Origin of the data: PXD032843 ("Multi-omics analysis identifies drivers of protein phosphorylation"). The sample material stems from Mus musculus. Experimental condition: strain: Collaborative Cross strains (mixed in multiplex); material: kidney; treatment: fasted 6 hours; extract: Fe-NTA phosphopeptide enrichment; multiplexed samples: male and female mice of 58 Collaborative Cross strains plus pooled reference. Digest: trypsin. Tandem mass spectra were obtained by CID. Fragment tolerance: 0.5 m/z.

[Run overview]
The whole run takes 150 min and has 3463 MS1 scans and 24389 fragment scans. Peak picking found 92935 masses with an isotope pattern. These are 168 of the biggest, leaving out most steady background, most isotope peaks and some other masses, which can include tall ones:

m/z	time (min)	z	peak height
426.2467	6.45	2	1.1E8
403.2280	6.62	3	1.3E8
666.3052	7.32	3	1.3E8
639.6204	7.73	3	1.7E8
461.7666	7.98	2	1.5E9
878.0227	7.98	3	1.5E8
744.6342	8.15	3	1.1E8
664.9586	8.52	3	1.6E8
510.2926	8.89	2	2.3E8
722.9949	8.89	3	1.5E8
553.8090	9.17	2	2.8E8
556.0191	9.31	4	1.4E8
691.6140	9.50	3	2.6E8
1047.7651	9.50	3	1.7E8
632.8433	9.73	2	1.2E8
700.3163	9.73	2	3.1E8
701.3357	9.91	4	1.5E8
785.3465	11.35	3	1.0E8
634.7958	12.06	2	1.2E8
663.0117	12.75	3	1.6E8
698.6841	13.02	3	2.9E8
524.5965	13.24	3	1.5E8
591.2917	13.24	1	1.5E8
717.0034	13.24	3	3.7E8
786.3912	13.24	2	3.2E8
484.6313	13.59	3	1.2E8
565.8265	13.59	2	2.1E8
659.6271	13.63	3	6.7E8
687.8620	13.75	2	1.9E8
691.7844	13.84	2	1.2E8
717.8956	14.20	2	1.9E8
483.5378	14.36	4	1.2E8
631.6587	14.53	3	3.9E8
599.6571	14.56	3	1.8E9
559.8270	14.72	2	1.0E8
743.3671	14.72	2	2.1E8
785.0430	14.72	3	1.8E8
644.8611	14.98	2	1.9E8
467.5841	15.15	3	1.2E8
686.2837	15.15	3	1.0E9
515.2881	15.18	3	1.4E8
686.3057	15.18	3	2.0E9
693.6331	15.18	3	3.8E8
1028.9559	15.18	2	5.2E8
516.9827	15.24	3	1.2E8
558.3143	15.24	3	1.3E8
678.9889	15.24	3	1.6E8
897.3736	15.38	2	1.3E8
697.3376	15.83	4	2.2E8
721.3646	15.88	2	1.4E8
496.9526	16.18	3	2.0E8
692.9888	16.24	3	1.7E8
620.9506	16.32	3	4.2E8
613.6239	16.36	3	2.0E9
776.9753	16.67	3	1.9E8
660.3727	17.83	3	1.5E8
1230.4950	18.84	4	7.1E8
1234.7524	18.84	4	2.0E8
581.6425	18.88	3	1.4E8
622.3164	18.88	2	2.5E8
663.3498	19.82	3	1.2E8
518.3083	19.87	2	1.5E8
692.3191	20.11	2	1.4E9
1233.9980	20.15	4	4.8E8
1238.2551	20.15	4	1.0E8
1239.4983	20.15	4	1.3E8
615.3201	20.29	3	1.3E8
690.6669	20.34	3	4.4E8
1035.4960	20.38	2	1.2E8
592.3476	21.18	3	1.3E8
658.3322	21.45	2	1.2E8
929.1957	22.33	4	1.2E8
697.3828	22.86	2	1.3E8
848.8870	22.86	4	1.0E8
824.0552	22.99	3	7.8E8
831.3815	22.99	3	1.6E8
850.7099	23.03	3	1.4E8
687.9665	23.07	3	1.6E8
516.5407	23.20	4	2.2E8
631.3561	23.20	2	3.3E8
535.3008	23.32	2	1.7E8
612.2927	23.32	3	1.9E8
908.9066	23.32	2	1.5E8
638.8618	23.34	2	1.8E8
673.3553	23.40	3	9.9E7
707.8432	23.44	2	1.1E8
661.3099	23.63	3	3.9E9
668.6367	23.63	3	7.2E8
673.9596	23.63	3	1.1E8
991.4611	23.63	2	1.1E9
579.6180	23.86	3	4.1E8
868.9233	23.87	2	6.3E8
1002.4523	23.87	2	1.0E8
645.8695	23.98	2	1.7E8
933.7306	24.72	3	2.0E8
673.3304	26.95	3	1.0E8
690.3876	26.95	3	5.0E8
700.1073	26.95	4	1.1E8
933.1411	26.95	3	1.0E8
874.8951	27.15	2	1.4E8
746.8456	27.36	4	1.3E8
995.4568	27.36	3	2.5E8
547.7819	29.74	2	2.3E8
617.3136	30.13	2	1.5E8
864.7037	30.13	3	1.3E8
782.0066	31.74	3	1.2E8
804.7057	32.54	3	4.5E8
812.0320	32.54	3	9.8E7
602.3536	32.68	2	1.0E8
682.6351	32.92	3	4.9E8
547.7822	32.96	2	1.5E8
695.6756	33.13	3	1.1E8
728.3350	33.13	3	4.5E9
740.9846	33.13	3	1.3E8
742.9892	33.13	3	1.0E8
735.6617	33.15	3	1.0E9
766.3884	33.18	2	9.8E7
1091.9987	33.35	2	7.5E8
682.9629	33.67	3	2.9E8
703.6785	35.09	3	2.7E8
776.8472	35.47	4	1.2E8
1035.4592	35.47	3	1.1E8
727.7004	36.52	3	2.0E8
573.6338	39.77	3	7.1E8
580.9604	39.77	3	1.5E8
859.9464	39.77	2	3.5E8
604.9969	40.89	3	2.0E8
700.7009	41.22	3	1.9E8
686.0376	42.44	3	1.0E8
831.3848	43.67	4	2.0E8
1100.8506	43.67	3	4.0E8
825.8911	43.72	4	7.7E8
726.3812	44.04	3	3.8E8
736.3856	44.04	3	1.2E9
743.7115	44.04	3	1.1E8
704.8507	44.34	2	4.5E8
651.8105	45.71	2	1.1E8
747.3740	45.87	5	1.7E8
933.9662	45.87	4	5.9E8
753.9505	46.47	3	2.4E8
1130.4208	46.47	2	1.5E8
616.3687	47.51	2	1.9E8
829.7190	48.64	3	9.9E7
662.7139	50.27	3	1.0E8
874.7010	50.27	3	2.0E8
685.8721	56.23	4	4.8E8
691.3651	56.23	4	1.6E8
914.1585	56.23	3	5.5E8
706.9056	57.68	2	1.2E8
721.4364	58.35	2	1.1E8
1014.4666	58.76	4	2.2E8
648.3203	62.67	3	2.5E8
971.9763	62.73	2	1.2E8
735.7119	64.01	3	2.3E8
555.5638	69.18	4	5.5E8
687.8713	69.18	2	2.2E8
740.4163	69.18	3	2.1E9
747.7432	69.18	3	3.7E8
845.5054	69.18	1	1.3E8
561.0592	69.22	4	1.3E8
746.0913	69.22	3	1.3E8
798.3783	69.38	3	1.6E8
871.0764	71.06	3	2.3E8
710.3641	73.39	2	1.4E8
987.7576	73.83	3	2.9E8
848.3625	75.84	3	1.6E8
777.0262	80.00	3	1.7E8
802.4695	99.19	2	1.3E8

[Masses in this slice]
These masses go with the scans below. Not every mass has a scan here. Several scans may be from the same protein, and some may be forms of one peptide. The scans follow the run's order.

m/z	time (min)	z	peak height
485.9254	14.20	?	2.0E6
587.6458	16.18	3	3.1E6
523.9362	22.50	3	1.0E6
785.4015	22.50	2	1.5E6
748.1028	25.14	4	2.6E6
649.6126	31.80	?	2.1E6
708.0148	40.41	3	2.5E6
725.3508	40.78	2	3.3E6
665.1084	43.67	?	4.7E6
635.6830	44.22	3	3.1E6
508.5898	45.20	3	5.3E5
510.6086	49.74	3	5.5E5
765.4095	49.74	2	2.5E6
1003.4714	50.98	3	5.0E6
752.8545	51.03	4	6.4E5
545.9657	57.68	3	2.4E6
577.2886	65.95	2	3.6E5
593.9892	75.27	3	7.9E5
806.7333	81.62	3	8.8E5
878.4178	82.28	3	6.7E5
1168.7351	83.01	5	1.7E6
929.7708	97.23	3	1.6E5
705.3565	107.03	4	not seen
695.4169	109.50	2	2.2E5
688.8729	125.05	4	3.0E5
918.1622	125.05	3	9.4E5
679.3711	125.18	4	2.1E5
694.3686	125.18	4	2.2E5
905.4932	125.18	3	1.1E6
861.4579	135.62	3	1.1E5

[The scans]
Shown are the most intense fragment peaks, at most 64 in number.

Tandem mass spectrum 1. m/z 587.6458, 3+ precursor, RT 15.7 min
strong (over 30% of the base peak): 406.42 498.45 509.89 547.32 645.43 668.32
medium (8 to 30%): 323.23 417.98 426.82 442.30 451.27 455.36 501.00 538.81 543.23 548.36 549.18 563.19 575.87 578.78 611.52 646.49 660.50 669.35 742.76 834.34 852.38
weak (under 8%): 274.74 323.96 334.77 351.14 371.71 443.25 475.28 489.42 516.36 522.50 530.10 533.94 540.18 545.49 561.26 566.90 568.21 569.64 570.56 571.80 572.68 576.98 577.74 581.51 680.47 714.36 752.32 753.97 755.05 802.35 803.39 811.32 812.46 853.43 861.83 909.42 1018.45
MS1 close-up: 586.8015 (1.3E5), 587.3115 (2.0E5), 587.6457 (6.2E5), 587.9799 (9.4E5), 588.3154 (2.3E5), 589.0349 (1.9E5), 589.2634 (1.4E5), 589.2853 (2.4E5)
Identified fragments: y1 (451.27) | y2 (548.36) | y3 (645.43) | y3²⁺ (323.23) | y5 (909.42) | y5²⁺ (455.36) | y7²⁺ (547.32) | y9²⁺ (660.50) | b1 (442.30) | b3 (668.32) | b5 (852.38) | b5²⁺ (426.82) | b6²⁺ (475.28) | y4-H3PO4 (714.36) | y5-H3PO4²⁺ (406.42) | b5-H2O²⁺ (417.98) | b7-H3PO4 (1018.45) | b7-H3PO4²⁺ (509.89) | y7-H3PO4²⁺ or y6²⁺ (498.45) | y9-H3PO4²⁺ or y8²⁺ (611.52) | b1 isotope (443.25) | y3 isotope (646.49) | b3 isotope (669.35) | b5 isotope (853.43)
Candidates:
* [TMTpro]-HPEPSPS[Phospho]PPK[TMTpro]	0.99
From: USP6 N-terminal-like protein (Usp6nl, Q80XC3)

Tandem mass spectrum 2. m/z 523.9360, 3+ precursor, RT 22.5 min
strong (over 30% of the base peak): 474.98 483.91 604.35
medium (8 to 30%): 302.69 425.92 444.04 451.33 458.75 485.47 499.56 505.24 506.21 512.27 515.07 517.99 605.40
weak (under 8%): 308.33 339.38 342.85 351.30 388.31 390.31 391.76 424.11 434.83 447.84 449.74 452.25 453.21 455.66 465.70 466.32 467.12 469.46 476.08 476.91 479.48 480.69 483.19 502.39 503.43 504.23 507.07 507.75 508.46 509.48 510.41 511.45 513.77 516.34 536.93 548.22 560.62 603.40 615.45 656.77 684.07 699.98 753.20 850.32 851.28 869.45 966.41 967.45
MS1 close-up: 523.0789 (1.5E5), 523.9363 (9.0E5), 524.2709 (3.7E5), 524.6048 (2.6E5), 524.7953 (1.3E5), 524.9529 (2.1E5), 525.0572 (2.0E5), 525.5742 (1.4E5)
Identified fragments: y5²⁺ (308.33) | y6²⁺ (391.76) | y8 (966.41) | y8²⁺ (483.91) | b2 (505.24) | b3 (604.35) | b3²⁺ (302.69) | b2 isotope (506.21) | b3 isotope (605.40)
Candidates:
* [TMTpro]-SIVPSS[Phospho]PQSQR	0.95
From: Stromal interaction molecule 2 (Stim2, P83093)

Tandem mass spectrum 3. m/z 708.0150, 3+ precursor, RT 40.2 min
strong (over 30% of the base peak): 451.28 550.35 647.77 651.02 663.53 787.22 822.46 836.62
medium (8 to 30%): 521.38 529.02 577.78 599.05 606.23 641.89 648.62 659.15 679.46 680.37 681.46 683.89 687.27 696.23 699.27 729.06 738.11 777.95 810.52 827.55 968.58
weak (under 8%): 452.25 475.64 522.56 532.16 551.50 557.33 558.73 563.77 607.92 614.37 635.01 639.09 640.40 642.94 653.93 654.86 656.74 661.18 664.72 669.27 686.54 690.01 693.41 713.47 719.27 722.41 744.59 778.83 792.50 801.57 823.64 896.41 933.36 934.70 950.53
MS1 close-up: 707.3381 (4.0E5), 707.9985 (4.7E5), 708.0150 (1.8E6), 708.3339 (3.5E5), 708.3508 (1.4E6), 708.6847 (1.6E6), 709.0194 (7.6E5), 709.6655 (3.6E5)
Identified fragments: y1 (451.28) | y2 (550.35) | y3 (679.46) | y4 (810.52) | y6 (968.58) | b7²⁺ (521.38) | b8²⁺ (577.78) | b9²⁺ (606.23) | b11²⁺ (722.41) | b13²⁺ (836.62) | y6-H2O (950.53) | b8-H3PO4²⁺ (529.02) | b9-H3PO4²⁺ (557.33) | b10-H3PO4²⁺ (607.92) | b10-H2O²⁺ (647.77) | b12-H3PO4²⁺ (738.11) | b12-H2O²⁺ (777.95) | b13-H2O²⁺ (827.55) | b12²⁺ or b13-H3PO4²⁺ (787.22) | y1 isotope (452.25) | y2 isotope (551.50) | y3 isotope (680.37)
Candidates:
* [TMTpro]-HGASS[Phospho]GC[Carbamidomethyl]LGTMEVK[TMTpro]	0.55
* [TMTpro]-HGAS[Phospho]SGC[Carbamidomethyl]LGTMEVK[TMTpro]	0.45
Same sequence; the site is what is uncertain.
From: Partitioning defective 6 homolog beta (Pard6b, Q9JK83)

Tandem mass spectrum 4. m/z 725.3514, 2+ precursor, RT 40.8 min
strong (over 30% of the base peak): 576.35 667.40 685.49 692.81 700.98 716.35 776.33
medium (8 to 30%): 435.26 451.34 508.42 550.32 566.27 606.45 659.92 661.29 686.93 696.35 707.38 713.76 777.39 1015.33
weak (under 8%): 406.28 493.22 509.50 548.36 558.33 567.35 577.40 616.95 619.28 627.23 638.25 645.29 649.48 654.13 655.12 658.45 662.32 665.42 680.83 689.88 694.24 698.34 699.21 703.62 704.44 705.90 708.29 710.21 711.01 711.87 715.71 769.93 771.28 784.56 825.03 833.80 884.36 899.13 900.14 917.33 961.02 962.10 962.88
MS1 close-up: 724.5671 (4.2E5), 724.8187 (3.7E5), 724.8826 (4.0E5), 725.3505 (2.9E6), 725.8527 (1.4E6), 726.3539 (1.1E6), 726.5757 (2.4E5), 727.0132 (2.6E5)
Identified fragments: y3 (435.26) | y4 (550.32) | y6 (776.33) | b1 (406.28) | b2 (493.22) | b4 (771.28) | b6 (1015.33) | y5-H2O (661.29) | b3-H3PO4 (576.35) | b6-H3PO4 (917.33) | precursor-H2O²⁺ (716.35) | b3-H3PO4 isotope (577.40) | y6 isotope (777.39)
Candidates:
* [TMTpro]-TST[Phospho]PEDFIR	0.95
From: Talin-1 (Tln1, P26039)

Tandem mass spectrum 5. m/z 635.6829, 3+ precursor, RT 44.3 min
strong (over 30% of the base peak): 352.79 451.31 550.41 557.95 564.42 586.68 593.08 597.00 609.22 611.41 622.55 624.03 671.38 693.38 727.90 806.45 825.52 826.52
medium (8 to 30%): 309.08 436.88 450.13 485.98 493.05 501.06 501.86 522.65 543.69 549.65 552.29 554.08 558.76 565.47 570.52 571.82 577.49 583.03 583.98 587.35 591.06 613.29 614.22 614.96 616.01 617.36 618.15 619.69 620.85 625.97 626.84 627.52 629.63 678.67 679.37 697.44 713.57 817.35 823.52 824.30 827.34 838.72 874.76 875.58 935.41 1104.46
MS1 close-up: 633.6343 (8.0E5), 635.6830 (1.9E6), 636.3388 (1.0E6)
Identified fragments: y1 (451.31) | y2 (564.42) | y3 (693.38) | y4 (806.45) | y5 (935.41) | y7²⁺ (552.29) | b5²⁺ (450.13) | b6²⁺ (485.98) | b7²⁺ (550.41) | b9²⁺ (671.38) | b10²⁺ (727.90) | b3-H2O (617.36) | b4-H3PO4²⁺ (352.79) | b6-H3PO4²⁺ (436.88) | b8-H3PO4²⁺ (557.95) | b9-H3PO4²⁺ (622.55) | y9²⁺ or b10-H3PO4²⁺ (679.37) | y2 isotope (565.47)
Candidates:
* [TMTpro]-RSSS[Phospho]PAELELK[TMTpro]	0.65
* [TMTpro]-RSS[Phospho]SPAELELK[TMTpro]	0.20
* [TMTpro]-RS[Phospho]SSPAELELK[TMTpro]	0.15
Same sequence; the site is what is uncertain.
From: Ral GTPase-activating protein subunit alpha-2 (Ralgapa2, A3KGS3)

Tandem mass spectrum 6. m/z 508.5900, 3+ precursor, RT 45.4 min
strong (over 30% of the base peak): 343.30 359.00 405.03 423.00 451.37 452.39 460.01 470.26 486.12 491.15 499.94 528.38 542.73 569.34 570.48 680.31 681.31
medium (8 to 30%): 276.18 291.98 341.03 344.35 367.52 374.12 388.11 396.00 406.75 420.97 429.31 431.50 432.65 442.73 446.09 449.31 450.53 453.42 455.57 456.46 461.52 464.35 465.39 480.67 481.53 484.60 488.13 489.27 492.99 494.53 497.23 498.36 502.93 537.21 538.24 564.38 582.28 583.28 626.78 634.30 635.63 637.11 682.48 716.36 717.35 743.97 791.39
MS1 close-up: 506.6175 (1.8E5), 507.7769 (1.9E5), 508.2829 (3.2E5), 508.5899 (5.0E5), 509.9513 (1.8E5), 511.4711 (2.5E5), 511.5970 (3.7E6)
Identified fragments: y3 (343.30) | y6 (680.31) | y7²⁺ (405.03) | b2 (569.34) | b3 (716.36) | b5²⁺ (451.37)
Candidates:
* [TMTpro]-TYFQGS[Phospho]LPAR	0.98
From: 2-iminobutanoate/2-iminopropanoate deaminase (Rida, P52760)

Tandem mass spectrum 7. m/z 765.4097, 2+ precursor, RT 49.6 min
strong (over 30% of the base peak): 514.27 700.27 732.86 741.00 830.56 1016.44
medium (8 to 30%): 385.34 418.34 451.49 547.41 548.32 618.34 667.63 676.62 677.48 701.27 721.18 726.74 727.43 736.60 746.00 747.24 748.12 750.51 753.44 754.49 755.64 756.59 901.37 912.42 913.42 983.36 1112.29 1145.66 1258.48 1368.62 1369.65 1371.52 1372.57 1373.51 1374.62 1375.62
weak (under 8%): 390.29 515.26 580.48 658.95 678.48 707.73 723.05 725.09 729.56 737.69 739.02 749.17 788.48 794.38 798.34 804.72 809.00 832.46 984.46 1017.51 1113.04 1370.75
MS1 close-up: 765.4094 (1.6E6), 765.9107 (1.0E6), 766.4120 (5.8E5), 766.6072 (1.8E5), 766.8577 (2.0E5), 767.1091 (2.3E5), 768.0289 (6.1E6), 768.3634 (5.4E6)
Identified fragments: y3 (385.34) | y4 (514.27) | y6 (700.27) | y8 (912.42) | y9 (983.36) | y10 (1112.29) | b1 (418.34) | b2 (547.41) | b3 (618.34) | b5 (830.56) | b6 (901.37) | b7 (1016.44) | b8 (1145.66) | b9 (1258.48) | y7-NH3 (798.34) | a1 (390.29) | precursor-H2O²⁺ (756.59) | y4 isotope (515.26) | y6 isotope (701.27) | y8 isotope (913.42) | y9 isotope (984.46) | b7 isotope (1017.51)
Candidates:
* [TMTpro]-LEAPDADELPR	0.99
From: Aconitate hydratase, mitochondrial (Aco2, Q99KI0)

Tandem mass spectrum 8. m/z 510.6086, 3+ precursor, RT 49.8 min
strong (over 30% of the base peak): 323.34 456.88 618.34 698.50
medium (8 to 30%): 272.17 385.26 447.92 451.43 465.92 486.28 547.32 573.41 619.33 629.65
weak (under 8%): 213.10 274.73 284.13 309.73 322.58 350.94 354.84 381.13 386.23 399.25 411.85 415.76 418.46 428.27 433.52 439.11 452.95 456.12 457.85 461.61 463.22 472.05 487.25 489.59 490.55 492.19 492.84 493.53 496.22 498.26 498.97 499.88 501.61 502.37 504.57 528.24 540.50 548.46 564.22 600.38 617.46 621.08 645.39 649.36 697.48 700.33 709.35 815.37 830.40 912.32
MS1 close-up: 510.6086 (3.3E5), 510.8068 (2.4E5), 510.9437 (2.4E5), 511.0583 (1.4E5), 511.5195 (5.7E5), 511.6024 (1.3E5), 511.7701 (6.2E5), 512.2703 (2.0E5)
Same neutral mass as scan 7, in a different charge state and at about the same time. Recurring here: that scan's b2, b3, b5, y3 and y6.
Identified fragments: y2 (272.17) | y3 (385.26) | y6 (700.33) | y7 (815.37) | y8²⁺ (456.88) | y9²⁺ (492.19) | b2 (547.32) | b3 (618.34) | b5 (830.40) | b5²⁺ (415.76) | b6²⁺ (451.43) | b8²⁺ (573.41) | b9²⁺ (629.65) | y8-H2O²⁺ (447.92) | b3-H2O (600.38) | y3 isotope (386.23) | b3 isotope (619.33)
Candidates:
* [TMTpro]-LEAPDADELPR	0.99
From: Aconitate hydratase, mitochondrial (Aco2, Q99KI0)

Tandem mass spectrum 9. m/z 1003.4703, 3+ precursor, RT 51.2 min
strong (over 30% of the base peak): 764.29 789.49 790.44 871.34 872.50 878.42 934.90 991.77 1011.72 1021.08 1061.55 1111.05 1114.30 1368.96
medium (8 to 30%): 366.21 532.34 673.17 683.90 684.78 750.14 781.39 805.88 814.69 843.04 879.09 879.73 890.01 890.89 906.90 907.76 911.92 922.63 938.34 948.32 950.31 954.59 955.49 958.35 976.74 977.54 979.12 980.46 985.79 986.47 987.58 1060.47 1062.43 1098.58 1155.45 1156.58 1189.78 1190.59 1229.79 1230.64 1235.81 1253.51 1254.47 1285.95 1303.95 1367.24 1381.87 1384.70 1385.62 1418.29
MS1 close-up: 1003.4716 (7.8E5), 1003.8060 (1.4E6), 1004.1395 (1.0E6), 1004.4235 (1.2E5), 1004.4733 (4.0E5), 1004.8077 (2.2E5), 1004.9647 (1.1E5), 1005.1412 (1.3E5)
Identified fragments: y4 (532.34) | y7 (871.34) | y11 (1253.51) | y22³⁺ (922.63) | b4 (789.49) | b8 (1229.79) | b9²⁺ (683.90) | b10²⁺ (764.29) | b11²⁺ (814.69) | b12²⁺ (843.04) | b13²⁺ (878.42) | b16²⁺ (986.47) | b21²⁺ (1303.95) | y10-H3PO4 (1098.58) | y11-H3PO4 (1155.45) | y14-H3PO4 (1384.70) | b17-H2O²⁺ (1060.47) | b23-H3PO4²⁺ (1368.96) | y20-H3PO4²⁺ or y19²⁺ (1061.55) | b4 isotope (790.44) | y7 isotope (872.50) | b8 isotope (1230.64) | y14-H3PO4 isotope (1385.62)
Candidates:
* [Acetyl]-SNLK[TMTpro]PDVEHC[Carbamidomethyl]TGAGTGS[Phospho]PLEEEVR	0.85
* [Acetyl]-SNLK[TMTpro]PDVEHC[Carbamidomethyl]TGAGT[Phospho]GSPLEEEVR	0.15
Same sequence; the site is what is uncertain.
From: RNA-binding protein with multiple splicing 2 (Rbpms2, Q8VC52)

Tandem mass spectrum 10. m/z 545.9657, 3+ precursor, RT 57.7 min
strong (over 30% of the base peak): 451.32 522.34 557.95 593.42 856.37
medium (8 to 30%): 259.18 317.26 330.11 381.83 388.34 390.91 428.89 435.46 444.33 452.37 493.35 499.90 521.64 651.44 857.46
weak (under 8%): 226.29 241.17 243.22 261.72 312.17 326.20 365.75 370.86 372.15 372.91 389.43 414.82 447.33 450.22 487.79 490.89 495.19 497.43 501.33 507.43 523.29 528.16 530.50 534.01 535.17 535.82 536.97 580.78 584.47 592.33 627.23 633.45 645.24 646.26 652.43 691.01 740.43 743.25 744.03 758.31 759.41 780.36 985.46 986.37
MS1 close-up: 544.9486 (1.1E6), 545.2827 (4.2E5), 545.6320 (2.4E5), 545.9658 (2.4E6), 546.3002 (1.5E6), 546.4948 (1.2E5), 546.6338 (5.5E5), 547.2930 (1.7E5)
Identified fragments: y1 (451.32) | y2 (522.34) | y3 (651.44) | y3²⁺ (326.20) | y4 (780.36) | y4²⁺ (390.91) | y5²⁺ (447.33) | b4²⁺ (372.15) | b5 (856.37) | b5²⁺ (428.89) | b6 (985.46) | b6²⁺ (493.35) | b7²⁺ (557.95) | b8²⁺ (593.42) | y3-H2O (633.45) | y4-H2O²⁺ (381.83) | b6-H3PO4²⁺ (444.33) | y1 isotope (452.37) | y2 isotope (523.29) | y3 isotope (652.43) | b5 isotope (857.46) | b6 isotope (986.37)
Candidates:
* [TMTpro]-ASS[Phospho]LIEEAK[TMTpro]	0.55
* [TMTpro]-AS[Phospho]SLIEEAK[TMTpro]	0.45
Same sequence; the site is what is uncertain.
From: Talin-1 (Tln1, P26039)

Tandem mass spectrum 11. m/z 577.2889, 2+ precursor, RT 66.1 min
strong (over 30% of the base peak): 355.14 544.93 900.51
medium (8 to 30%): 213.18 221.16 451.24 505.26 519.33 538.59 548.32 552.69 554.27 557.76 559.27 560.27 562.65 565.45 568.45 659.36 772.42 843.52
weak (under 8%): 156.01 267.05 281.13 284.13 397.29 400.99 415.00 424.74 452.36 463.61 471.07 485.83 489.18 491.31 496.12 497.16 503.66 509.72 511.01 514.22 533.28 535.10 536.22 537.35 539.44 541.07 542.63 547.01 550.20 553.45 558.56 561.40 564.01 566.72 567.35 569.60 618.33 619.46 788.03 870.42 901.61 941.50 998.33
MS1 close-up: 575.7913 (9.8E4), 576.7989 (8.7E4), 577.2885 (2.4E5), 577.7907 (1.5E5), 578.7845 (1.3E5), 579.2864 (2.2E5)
Identified fragments: y1 (156.01) | y2 (213.18) | y3 (284.13) | y4 (397.29) | b1 (491.31) | b4 (870.42) | b5 (941.50) | y6-H3PO4 (565.45) | b3-H3PO4 (659.36) | b4-H3PO4 (772.42) | b5-H3PO4 (843.52) | b6-H3PO4 (900.51) | precursor-H2O²⁺ (568.45) | b6-H3PO4 isotope (901.61)
Candidates:
* [TMTpro]-WS[Phospho]VLAGH	0.99
From: Talin-1 (Tln1, P26039) (or a close relative)

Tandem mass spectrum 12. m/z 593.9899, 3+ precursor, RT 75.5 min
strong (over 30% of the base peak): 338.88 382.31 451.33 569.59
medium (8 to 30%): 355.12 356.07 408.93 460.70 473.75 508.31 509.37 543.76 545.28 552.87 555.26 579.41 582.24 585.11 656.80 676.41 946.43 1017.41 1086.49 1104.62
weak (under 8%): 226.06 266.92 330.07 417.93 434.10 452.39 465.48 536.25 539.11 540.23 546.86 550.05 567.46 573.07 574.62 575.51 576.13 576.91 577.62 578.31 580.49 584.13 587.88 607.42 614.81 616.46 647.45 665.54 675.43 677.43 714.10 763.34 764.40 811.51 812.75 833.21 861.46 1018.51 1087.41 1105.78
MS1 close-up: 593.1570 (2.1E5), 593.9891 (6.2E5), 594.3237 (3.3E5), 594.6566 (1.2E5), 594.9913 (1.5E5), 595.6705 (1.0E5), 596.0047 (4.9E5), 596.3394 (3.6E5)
Identified fragments: y1 (451.33) | y2 (579.41) | y3 (676.41) | y3²⁺ (338.88) | y4²⁺ (382.31) | y5²⁺ (417.93) | b5 (946.43) | b5²⁺ (473.75) | b6 (1017.41) | b6²⁺ (509.37) | b7 (1104.62) | b7²⁺ (552.87) | y5-H2O²⁺ (408.93) | b6-H3PO4²⁺ (460.70) | b7-H2O (1086.49) | b7-H2O²⁺ (543.76) | b9-H3PO4²⁺ (616.46) | b9-H2O²⁺ or b9-NH3²⁺ (656.80) | y1 isotope (452.39) | y2 isotope (580.49) | y3 isotope (677.43) | b6 isotope (1018.51) | b7-H2O isotope (1087.41) | b7 isotope (1105.78)
Candidates:
* [TMTpro]-VS[Phospho]FDIASPQK[TMTpro]	0.99
From: Immunoglobulin superfamily member 5 (Igsf5, Q7TSN7)

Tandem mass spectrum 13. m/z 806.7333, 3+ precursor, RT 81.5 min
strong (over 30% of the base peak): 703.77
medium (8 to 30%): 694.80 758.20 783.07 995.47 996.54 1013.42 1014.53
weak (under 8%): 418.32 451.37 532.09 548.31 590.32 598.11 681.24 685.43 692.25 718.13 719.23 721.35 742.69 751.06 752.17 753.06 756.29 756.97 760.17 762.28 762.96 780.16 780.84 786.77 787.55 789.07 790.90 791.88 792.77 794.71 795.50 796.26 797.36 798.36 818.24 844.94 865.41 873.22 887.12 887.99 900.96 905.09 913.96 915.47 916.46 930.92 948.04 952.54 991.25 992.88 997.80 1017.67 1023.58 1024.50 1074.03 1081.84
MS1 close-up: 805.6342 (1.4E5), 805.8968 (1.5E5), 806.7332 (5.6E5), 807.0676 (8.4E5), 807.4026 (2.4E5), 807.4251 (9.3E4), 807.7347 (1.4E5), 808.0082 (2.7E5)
Identified fragments: y9 (1023.58) | y13²⁺ (703.77) | y14²⁺ (760.17) | b6 (1013.42) | b6-H2O (995.47) | y13-NH3²⁺ or y13-H2O²⁺ (694.80) | b6-H2O isotope (996.54)
Candidates:
* [TMTpro]-LLS[Phospho]DSLPPSTGTFQEAQSR	0.65
* [TMTpro]-LLSDS[Phospho]LPPSTGTFQEAQSR	0.15
* [TMTpro]-LLSDSLPPS[Phospho]TGTFQEAQSR	0.05
Same sequence; the site is what is uncertain.
From: Talin-1 (Tln1, P26039)

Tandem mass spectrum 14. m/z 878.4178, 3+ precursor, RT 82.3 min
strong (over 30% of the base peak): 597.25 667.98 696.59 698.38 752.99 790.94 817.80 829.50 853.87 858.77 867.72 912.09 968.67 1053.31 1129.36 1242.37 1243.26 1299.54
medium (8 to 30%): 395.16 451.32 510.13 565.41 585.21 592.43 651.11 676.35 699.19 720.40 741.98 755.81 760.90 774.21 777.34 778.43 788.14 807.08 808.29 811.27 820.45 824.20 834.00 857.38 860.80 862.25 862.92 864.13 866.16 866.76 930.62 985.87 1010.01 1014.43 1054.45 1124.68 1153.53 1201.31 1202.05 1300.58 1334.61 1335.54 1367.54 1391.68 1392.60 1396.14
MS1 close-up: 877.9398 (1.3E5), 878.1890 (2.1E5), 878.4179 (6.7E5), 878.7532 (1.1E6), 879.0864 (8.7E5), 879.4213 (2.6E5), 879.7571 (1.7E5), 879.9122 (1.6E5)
Identified fragments: y3 (395.16) | y4 (510.13) | y5 (597.25) | y6 (698.38) | y7 (811.27) | y9 (1053.31) | y12 (1334.61) | y12²⁺ (667.98) | y13 (1391.68) | y13²⁺ (696.59) | y14²⁺ (752.99) | y15²⁺ (817.80) | y17²⁺ (930.62) | y18²⁺ (1014.43) | b4 (774.21) | b7 (1129.36) | b8 (1242.37) | b9 (1299.54) | b11²⁺ (755.81) | b12²⁺ (790.94) | b14²⁺ (912.09) | b15²⁺ (968.67) | b19²⁺ (1202.05) | b4-H3PO4 (676.35) | b12-H3PO4²⁺ (741.98) | b14-H3PO4²⁺ (862.92) | b16-H2O²⁺ (1010.01) | y6 isotope (699.19) | y9 isotope (1054.45) | b9 isotope (1300.58) | y12 isotope (1335.54) | y13 isotope (1392.60)
Candidates:
* [TMTpro]-SNTS[Phospho]PEELGPLANQLTSDYGR	0.60
* [TMTpro]-S[Phospho]NTSPEELGPLANQLTSDYGR	0.25
* [TMTpro]-SNT[Phospho]SPEELGPLANQLTSDYGR	0.15
Same sequence; the site is what is uncertain.
From: Talin-1 (Tln1, P26039)

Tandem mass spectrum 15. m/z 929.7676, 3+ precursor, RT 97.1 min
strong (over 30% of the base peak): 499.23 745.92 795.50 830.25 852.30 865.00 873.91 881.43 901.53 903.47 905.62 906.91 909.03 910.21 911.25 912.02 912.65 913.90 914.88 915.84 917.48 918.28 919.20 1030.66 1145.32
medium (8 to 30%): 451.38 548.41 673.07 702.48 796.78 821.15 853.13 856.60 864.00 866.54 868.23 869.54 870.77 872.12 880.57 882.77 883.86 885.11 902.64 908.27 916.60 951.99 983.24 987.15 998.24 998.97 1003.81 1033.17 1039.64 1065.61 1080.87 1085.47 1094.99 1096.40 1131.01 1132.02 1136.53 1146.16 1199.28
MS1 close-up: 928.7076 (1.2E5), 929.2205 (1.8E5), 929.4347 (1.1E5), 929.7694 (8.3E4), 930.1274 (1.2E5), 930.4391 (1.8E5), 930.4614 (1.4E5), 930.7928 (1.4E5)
Identified fragments: -
Candidates: none found

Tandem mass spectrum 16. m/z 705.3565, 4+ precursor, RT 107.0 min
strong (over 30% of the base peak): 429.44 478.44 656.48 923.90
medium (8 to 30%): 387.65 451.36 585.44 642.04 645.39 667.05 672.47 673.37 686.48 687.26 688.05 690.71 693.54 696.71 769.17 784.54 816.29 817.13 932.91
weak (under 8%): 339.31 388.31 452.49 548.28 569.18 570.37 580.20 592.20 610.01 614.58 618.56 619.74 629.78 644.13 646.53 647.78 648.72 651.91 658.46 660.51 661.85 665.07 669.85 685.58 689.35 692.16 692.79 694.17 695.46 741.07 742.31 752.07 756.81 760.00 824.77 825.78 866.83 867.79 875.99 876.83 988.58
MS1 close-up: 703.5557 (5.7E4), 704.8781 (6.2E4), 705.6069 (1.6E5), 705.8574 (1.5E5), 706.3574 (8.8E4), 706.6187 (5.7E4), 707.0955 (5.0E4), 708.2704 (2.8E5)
Identified fragments: y1 (451.36) | y4²⁺ (387.65) | y5²⁺ (478.44) | y7²⁺ (585.44) | y8²⁺ (642.04) | b5 (988.58) | b10²⁺ (769.17) | b13²⁺ (932.91) | y5-H3PO4²⁺ (429.44) | b13-H2O²⁺ (923.90) | y1 isotope (452.49)
Candidates:
* [TMTpro]-YFDEEFTAQTITIT[Phospho]PPEK[TMTpro]	0.98
From: RAC-gamma serine/threonine-protein kinase (Akt3, Q9WUA6)

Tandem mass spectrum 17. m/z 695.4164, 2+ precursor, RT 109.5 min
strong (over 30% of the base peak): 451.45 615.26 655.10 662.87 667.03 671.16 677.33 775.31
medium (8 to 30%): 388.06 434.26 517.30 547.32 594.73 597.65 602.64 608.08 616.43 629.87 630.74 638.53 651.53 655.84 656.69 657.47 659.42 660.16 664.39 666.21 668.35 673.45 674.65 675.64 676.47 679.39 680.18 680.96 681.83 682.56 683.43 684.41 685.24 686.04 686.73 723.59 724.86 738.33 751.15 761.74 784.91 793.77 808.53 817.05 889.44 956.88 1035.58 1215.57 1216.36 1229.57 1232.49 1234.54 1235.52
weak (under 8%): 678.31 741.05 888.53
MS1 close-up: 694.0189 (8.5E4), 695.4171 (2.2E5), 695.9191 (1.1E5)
Identified fragments: y5 (615.26) | b1 (434.26) | b2 (547.32) | b3 (660.16) | b4 (775.31) | b5 (888.53) | b8 (1215.57) | y5 isotope (616.43)
Candidates:
* [TMTpro]-EIIDLVLDR	0.65
From: Tubulin alpha-1B chain (Tuba1b, P05213) (or a close relative), if the peptide is right

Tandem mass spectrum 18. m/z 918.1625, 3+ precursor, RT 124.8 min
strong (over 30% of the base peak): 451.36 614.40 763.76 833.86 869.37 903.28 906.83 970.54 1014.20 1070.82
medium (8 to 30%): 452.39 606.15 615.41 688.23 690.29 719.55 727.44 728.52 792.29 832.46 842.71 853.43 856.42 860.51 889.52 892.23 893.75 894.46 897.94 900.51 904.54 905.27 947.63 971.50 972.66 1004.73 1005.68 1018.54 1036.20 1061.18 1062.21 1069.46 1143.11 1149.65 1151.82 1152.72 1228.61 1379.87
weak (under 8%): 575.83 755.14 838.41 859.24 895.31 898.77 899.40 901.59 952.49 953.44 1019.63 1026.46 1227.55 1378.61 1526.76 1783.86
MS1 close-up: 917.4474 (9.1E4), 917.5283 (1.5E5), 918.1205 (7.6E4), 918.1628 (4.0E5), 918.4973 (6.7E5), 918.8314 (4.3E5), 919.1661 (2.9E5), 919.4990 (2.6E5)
Identified fragments: y1 (451.36) | y2 (614.40) | y3 (727.44) | y4 (856.42) | y5 (970.54) | y6 (1069.46) | y8 (1227.55) | y9²⁺ (688.23) | b4 (719.55) | b5 (832.46) | b6 (903.28) | b7 (1018.54) | b8 (1149.65) | b10 (1378.61) | b10²⁺ (690.29) | b11²⁺ (763.76) | b12²⁺ (792.29) | b13²⁺ (842.71) | b14²⁺ (892.23) | b18²⁺ (1151.82) | y4-H2O (838.41) | y5-NH3 (953.44) | b16-H2O²⁺ (1004.73) | b17-H2O²⁺ (1061.18) | y1 isotope (452.39) | y2 isotope (615.41) | y3 isotope (728.52) | y5 isotope (971.50) | b7 isotope (1019.63)
Candidates:
* [TMTpro]-TTVLLADMNDFGTVNEIYK[TMTpro]	0.99
From: 2-iminobutanoate/2-iminopropanoate deaminase (Rida, P52760)

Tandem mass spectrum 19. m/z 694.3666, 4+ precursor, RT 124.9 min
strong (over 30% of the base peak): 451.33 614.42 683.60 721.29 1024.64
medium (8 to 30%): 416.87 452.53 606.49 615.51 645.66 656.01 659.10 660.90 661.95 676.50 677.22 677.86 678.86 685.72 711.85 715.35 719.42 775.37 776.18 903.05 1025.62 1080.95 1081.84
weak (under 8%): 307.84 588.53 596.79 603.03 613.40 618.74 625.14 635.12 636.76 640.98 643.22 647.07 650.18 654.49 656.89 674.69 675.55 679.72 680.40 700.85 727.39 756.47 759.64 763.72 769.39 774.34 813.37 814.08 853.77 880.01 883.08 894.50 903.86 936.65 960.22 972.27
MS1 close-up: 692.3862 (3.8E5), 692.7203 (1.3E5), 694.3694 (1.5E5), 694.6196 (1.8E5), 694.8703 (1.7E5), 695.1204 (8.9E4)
Identified fragments: -
Candidates: no confident match

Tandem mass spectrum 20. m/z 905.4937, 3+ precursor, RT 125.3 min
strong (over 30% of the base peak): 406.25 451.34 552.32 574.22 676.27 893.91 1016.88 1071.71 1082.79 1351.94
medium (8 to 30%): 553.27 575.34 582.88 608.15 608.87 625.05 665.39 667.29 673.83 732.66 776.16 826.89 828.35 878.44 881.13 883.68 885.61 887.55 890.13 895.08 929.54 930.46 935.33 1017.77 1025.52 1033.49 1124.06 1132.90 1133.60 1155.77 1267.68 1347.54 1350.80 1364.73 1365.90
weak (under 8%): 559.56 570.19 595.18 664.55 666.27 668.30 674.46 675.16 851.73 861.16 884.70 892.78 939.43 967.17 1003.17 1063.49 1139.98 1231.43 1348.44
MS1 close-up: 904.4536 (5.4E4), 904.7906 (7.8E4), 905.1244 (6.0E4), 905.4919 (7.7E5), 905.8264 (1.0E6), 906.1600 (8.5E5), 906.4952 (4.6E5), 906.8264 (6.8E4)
Identified fragments: y1 (451.34) | y2 (552.32) | y3 (665.39) | y5 (929.54) | y9 (1350.80) | y9²⁺ (676.27) | y10²⁺ (732.66) | y11²⁺ (776.16) | y12²⁺ (826.89) | b1 (406.25) | b3 (574.22) | b7 (1063.49) | b8²⁺ (582.88) | b10 (1364.73) | b14²⁺ (893.91) | b18²⁺ (1132.90) | b10-H2O²⁺ (673.83) | b16²⁺ or y6-NH3 (1025.52) | y2 isotope (553.27) | b3 isotope (575.34) | y3 isotope (666.27) | b10 isotope (1365.90)
Candidates:
* [TMTpro]-TPAPS[Phospho]PQTSLPNPITYLTK[TMTpro]	0.98
From: NADH dehydrogenase [ubiquinone] 1 beta subcomplex subunit 10 (Ndufb10, Q9DCS9)

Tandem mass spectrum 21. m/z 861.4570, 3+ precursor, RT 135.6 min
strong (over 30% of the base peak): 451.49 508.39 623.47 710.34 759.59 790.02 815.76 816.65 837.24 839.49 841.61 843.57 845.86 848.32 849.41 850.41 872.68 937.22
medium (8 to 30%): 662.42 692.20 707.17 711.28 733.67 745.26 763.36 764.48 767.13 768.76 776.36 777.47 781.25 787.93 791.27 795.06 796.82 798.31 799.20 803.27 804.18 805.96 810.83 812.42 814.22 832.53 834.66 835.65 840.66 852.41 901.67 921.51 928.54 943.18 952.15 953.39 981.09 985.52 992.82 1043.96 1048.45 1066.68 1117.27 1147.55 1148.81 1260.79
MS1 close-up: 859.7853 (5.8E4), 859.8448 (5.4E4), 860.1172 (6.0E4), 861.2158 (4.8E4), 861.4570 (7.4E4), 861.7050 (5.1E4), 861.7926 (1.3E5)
Identified fragments: y1 (451.49) | y2 (508.39) | y3 (623.47) | y4 (710.34) | y5 (839.49) | b6 (1048.45) | b7 (1147.55) | b8 (1260.79) | b10²⁺ (759.59) | b12²⁺ (872.68) | b13²⁺ (937.22) | b11-H3PO4²⁺ (767.13) | b11²⁺ or y12-H2O²⁺ (815.76) | b16²⁺ or y16-H2O²⁺ (1066.68) | y4 isotope (711.28) | y5 isotope (840.66)
Candidates:
* [TMTpro]-QS[Phospho]TSFLVLQEILESDGK[TMTpro]	0.40
* [TMTpro]-QSTS[Phospho]FLVLQEILESDGK[TMTpro]	0.40
* [TMTpro]-QST[Phospho]SFLVLQEILESDGK[TMTpro]	0.20
Same sequence; the site is what is uncertain.
From: PDZ and LIM domain protein 1 (Pdlim1, O70400)

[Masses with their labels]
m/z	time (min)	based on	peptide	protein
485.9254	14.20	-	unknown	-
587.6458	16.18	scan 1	[TMTpro]-HPEPSPS[Phospho]PPK[TMTpro]	Usp6nl
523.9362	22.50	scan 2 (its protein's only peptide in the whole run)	[TMTpro]-SIVPSS[Phospho]PQSQR	Stim2 (rests on one peptide)
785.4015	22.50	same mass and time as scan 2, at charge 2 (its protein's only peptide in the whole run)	[TMTpro]-SIVPSS[Phospho]PQSQR	Stim2 (rests on one peptide)
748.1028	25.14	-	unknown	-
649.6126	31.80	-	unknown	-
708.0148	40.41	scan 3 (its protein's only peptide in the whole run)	[TMTpro]-HGASS[Phospho]GC[Carbamidomethyl]LGTMEVK[TMTpro] (site uncertain)	Pard6b (rests on one peptide)
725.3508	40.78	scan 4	[TMTpro]-TST[Phospho]PEDFIR	Tln1
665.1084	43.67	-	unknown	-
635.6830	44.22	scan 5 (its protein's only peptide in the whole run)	[TMTpro]-RSSS[Phospho]PAELELK[TMTpro] (site uncertain)	Ralgapa2 (rests on one peptide)
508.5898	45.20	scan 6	[TMTpro]-TYFQGS[Phospho]LPAR	Rida
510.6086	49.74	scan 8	[TMTpro]-LEAPDADELPR	Aco2
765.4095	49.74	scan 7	[TMTpro]-LEAPDADELPR	Aco2
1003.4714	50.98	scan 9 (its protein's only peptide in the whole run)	[Acetyl]-SNLK[TMTpro]PDVEHC[Carbamidomethyl]TGAGTGS[Phospho]PLEEEVR (site uncertain)	Rbpms2 (rests on one peptide)
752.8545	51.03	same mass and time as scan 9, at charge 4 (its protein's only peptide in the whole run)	[Acetyl]-SNLK[TMTpro]PDVEHC[Carbamidomethyl]TGAGTGS[Phospho]PLEEEVR (site uncertain)	Rbpms2 (rests on one peptide)
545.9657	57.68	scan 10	[TMTpro]-ASS[Phospho]LIEEAK[TMTpro] (site uncertain)	Tln1
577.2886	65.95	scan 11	[TMTpro]-WS[Phospho]VLAGH	Tln1 (or a close relative)
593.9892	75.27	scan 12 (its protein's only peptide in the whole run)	[TMTpro]-VS[Phospho]FDIASPQK[TMTpro]	Igsf5 (rests on one peptide)
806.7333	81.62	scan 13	[TMTpro]-LLS[Phospho]DSLPPSTGTFQEAQSR (site uncertain)	Tln1
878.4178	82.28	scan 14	[TMTpro]-SNTS[Phospho]PEELGPLANQLTSDYGR (site uncertain)	Tln1
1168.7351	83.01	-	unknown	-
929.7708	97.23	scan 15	unknown	-
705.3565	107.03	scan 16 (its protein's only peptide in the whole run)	[TMTpro]-YFDEEFTAQTITIT[Phospho]PPEK[TMTpro]	Akt3 (rests on one peptide)
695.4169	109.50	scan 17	[TMTpro]-EIIDLVLDR (uncertain)	Tuba1b (or a close relative), if the peptide is right
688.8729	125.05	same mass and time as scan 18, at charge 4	[TMTpro]-TTVLLADMNDFGTVNEIYK[TMTpro]	Rida
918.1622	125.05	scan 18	[TMTpro]-TTVLLADMNDFGTVNEIYK[TMTpro]	Rida
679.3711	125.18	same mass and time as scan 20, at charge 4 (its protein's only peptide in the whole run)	[TMTpro]-TPAPS[Phospho]PQTSLPNPITYLTK[TMTpro]	Ndufb10 (rests on one peptide)
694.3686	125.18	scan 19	unknown	-
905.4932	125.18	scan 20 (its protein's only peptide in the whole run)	[TMTpro]-TPAPS[Phospho]PQTSLPNPITYLTK[TMTpro]	Ndufb10 (rests on one peptide)
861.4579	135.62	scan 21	[TMTpro]-QS[Phospho]TSFLVLQEILESDGK[TMTpro] (site uncertain)	Pdlim1

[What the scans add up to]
- Scans 4, 10, 11, 13 and 14: 5 peptides of Talin-1 (Tln1, P26039). These scans cover residues 1162-1170, 1223-1241, 1630-1636, 1875-1895 and 2169-2177 of its 2541 residues. 1 of the peptides could also come from a close relative.
- Scans 6 and 18: 2 peptides of 2-iminobutanoate/2-iminopropanoate deaminase (Rida, P52760). These scans cover residues 79-107 of its 135 residues.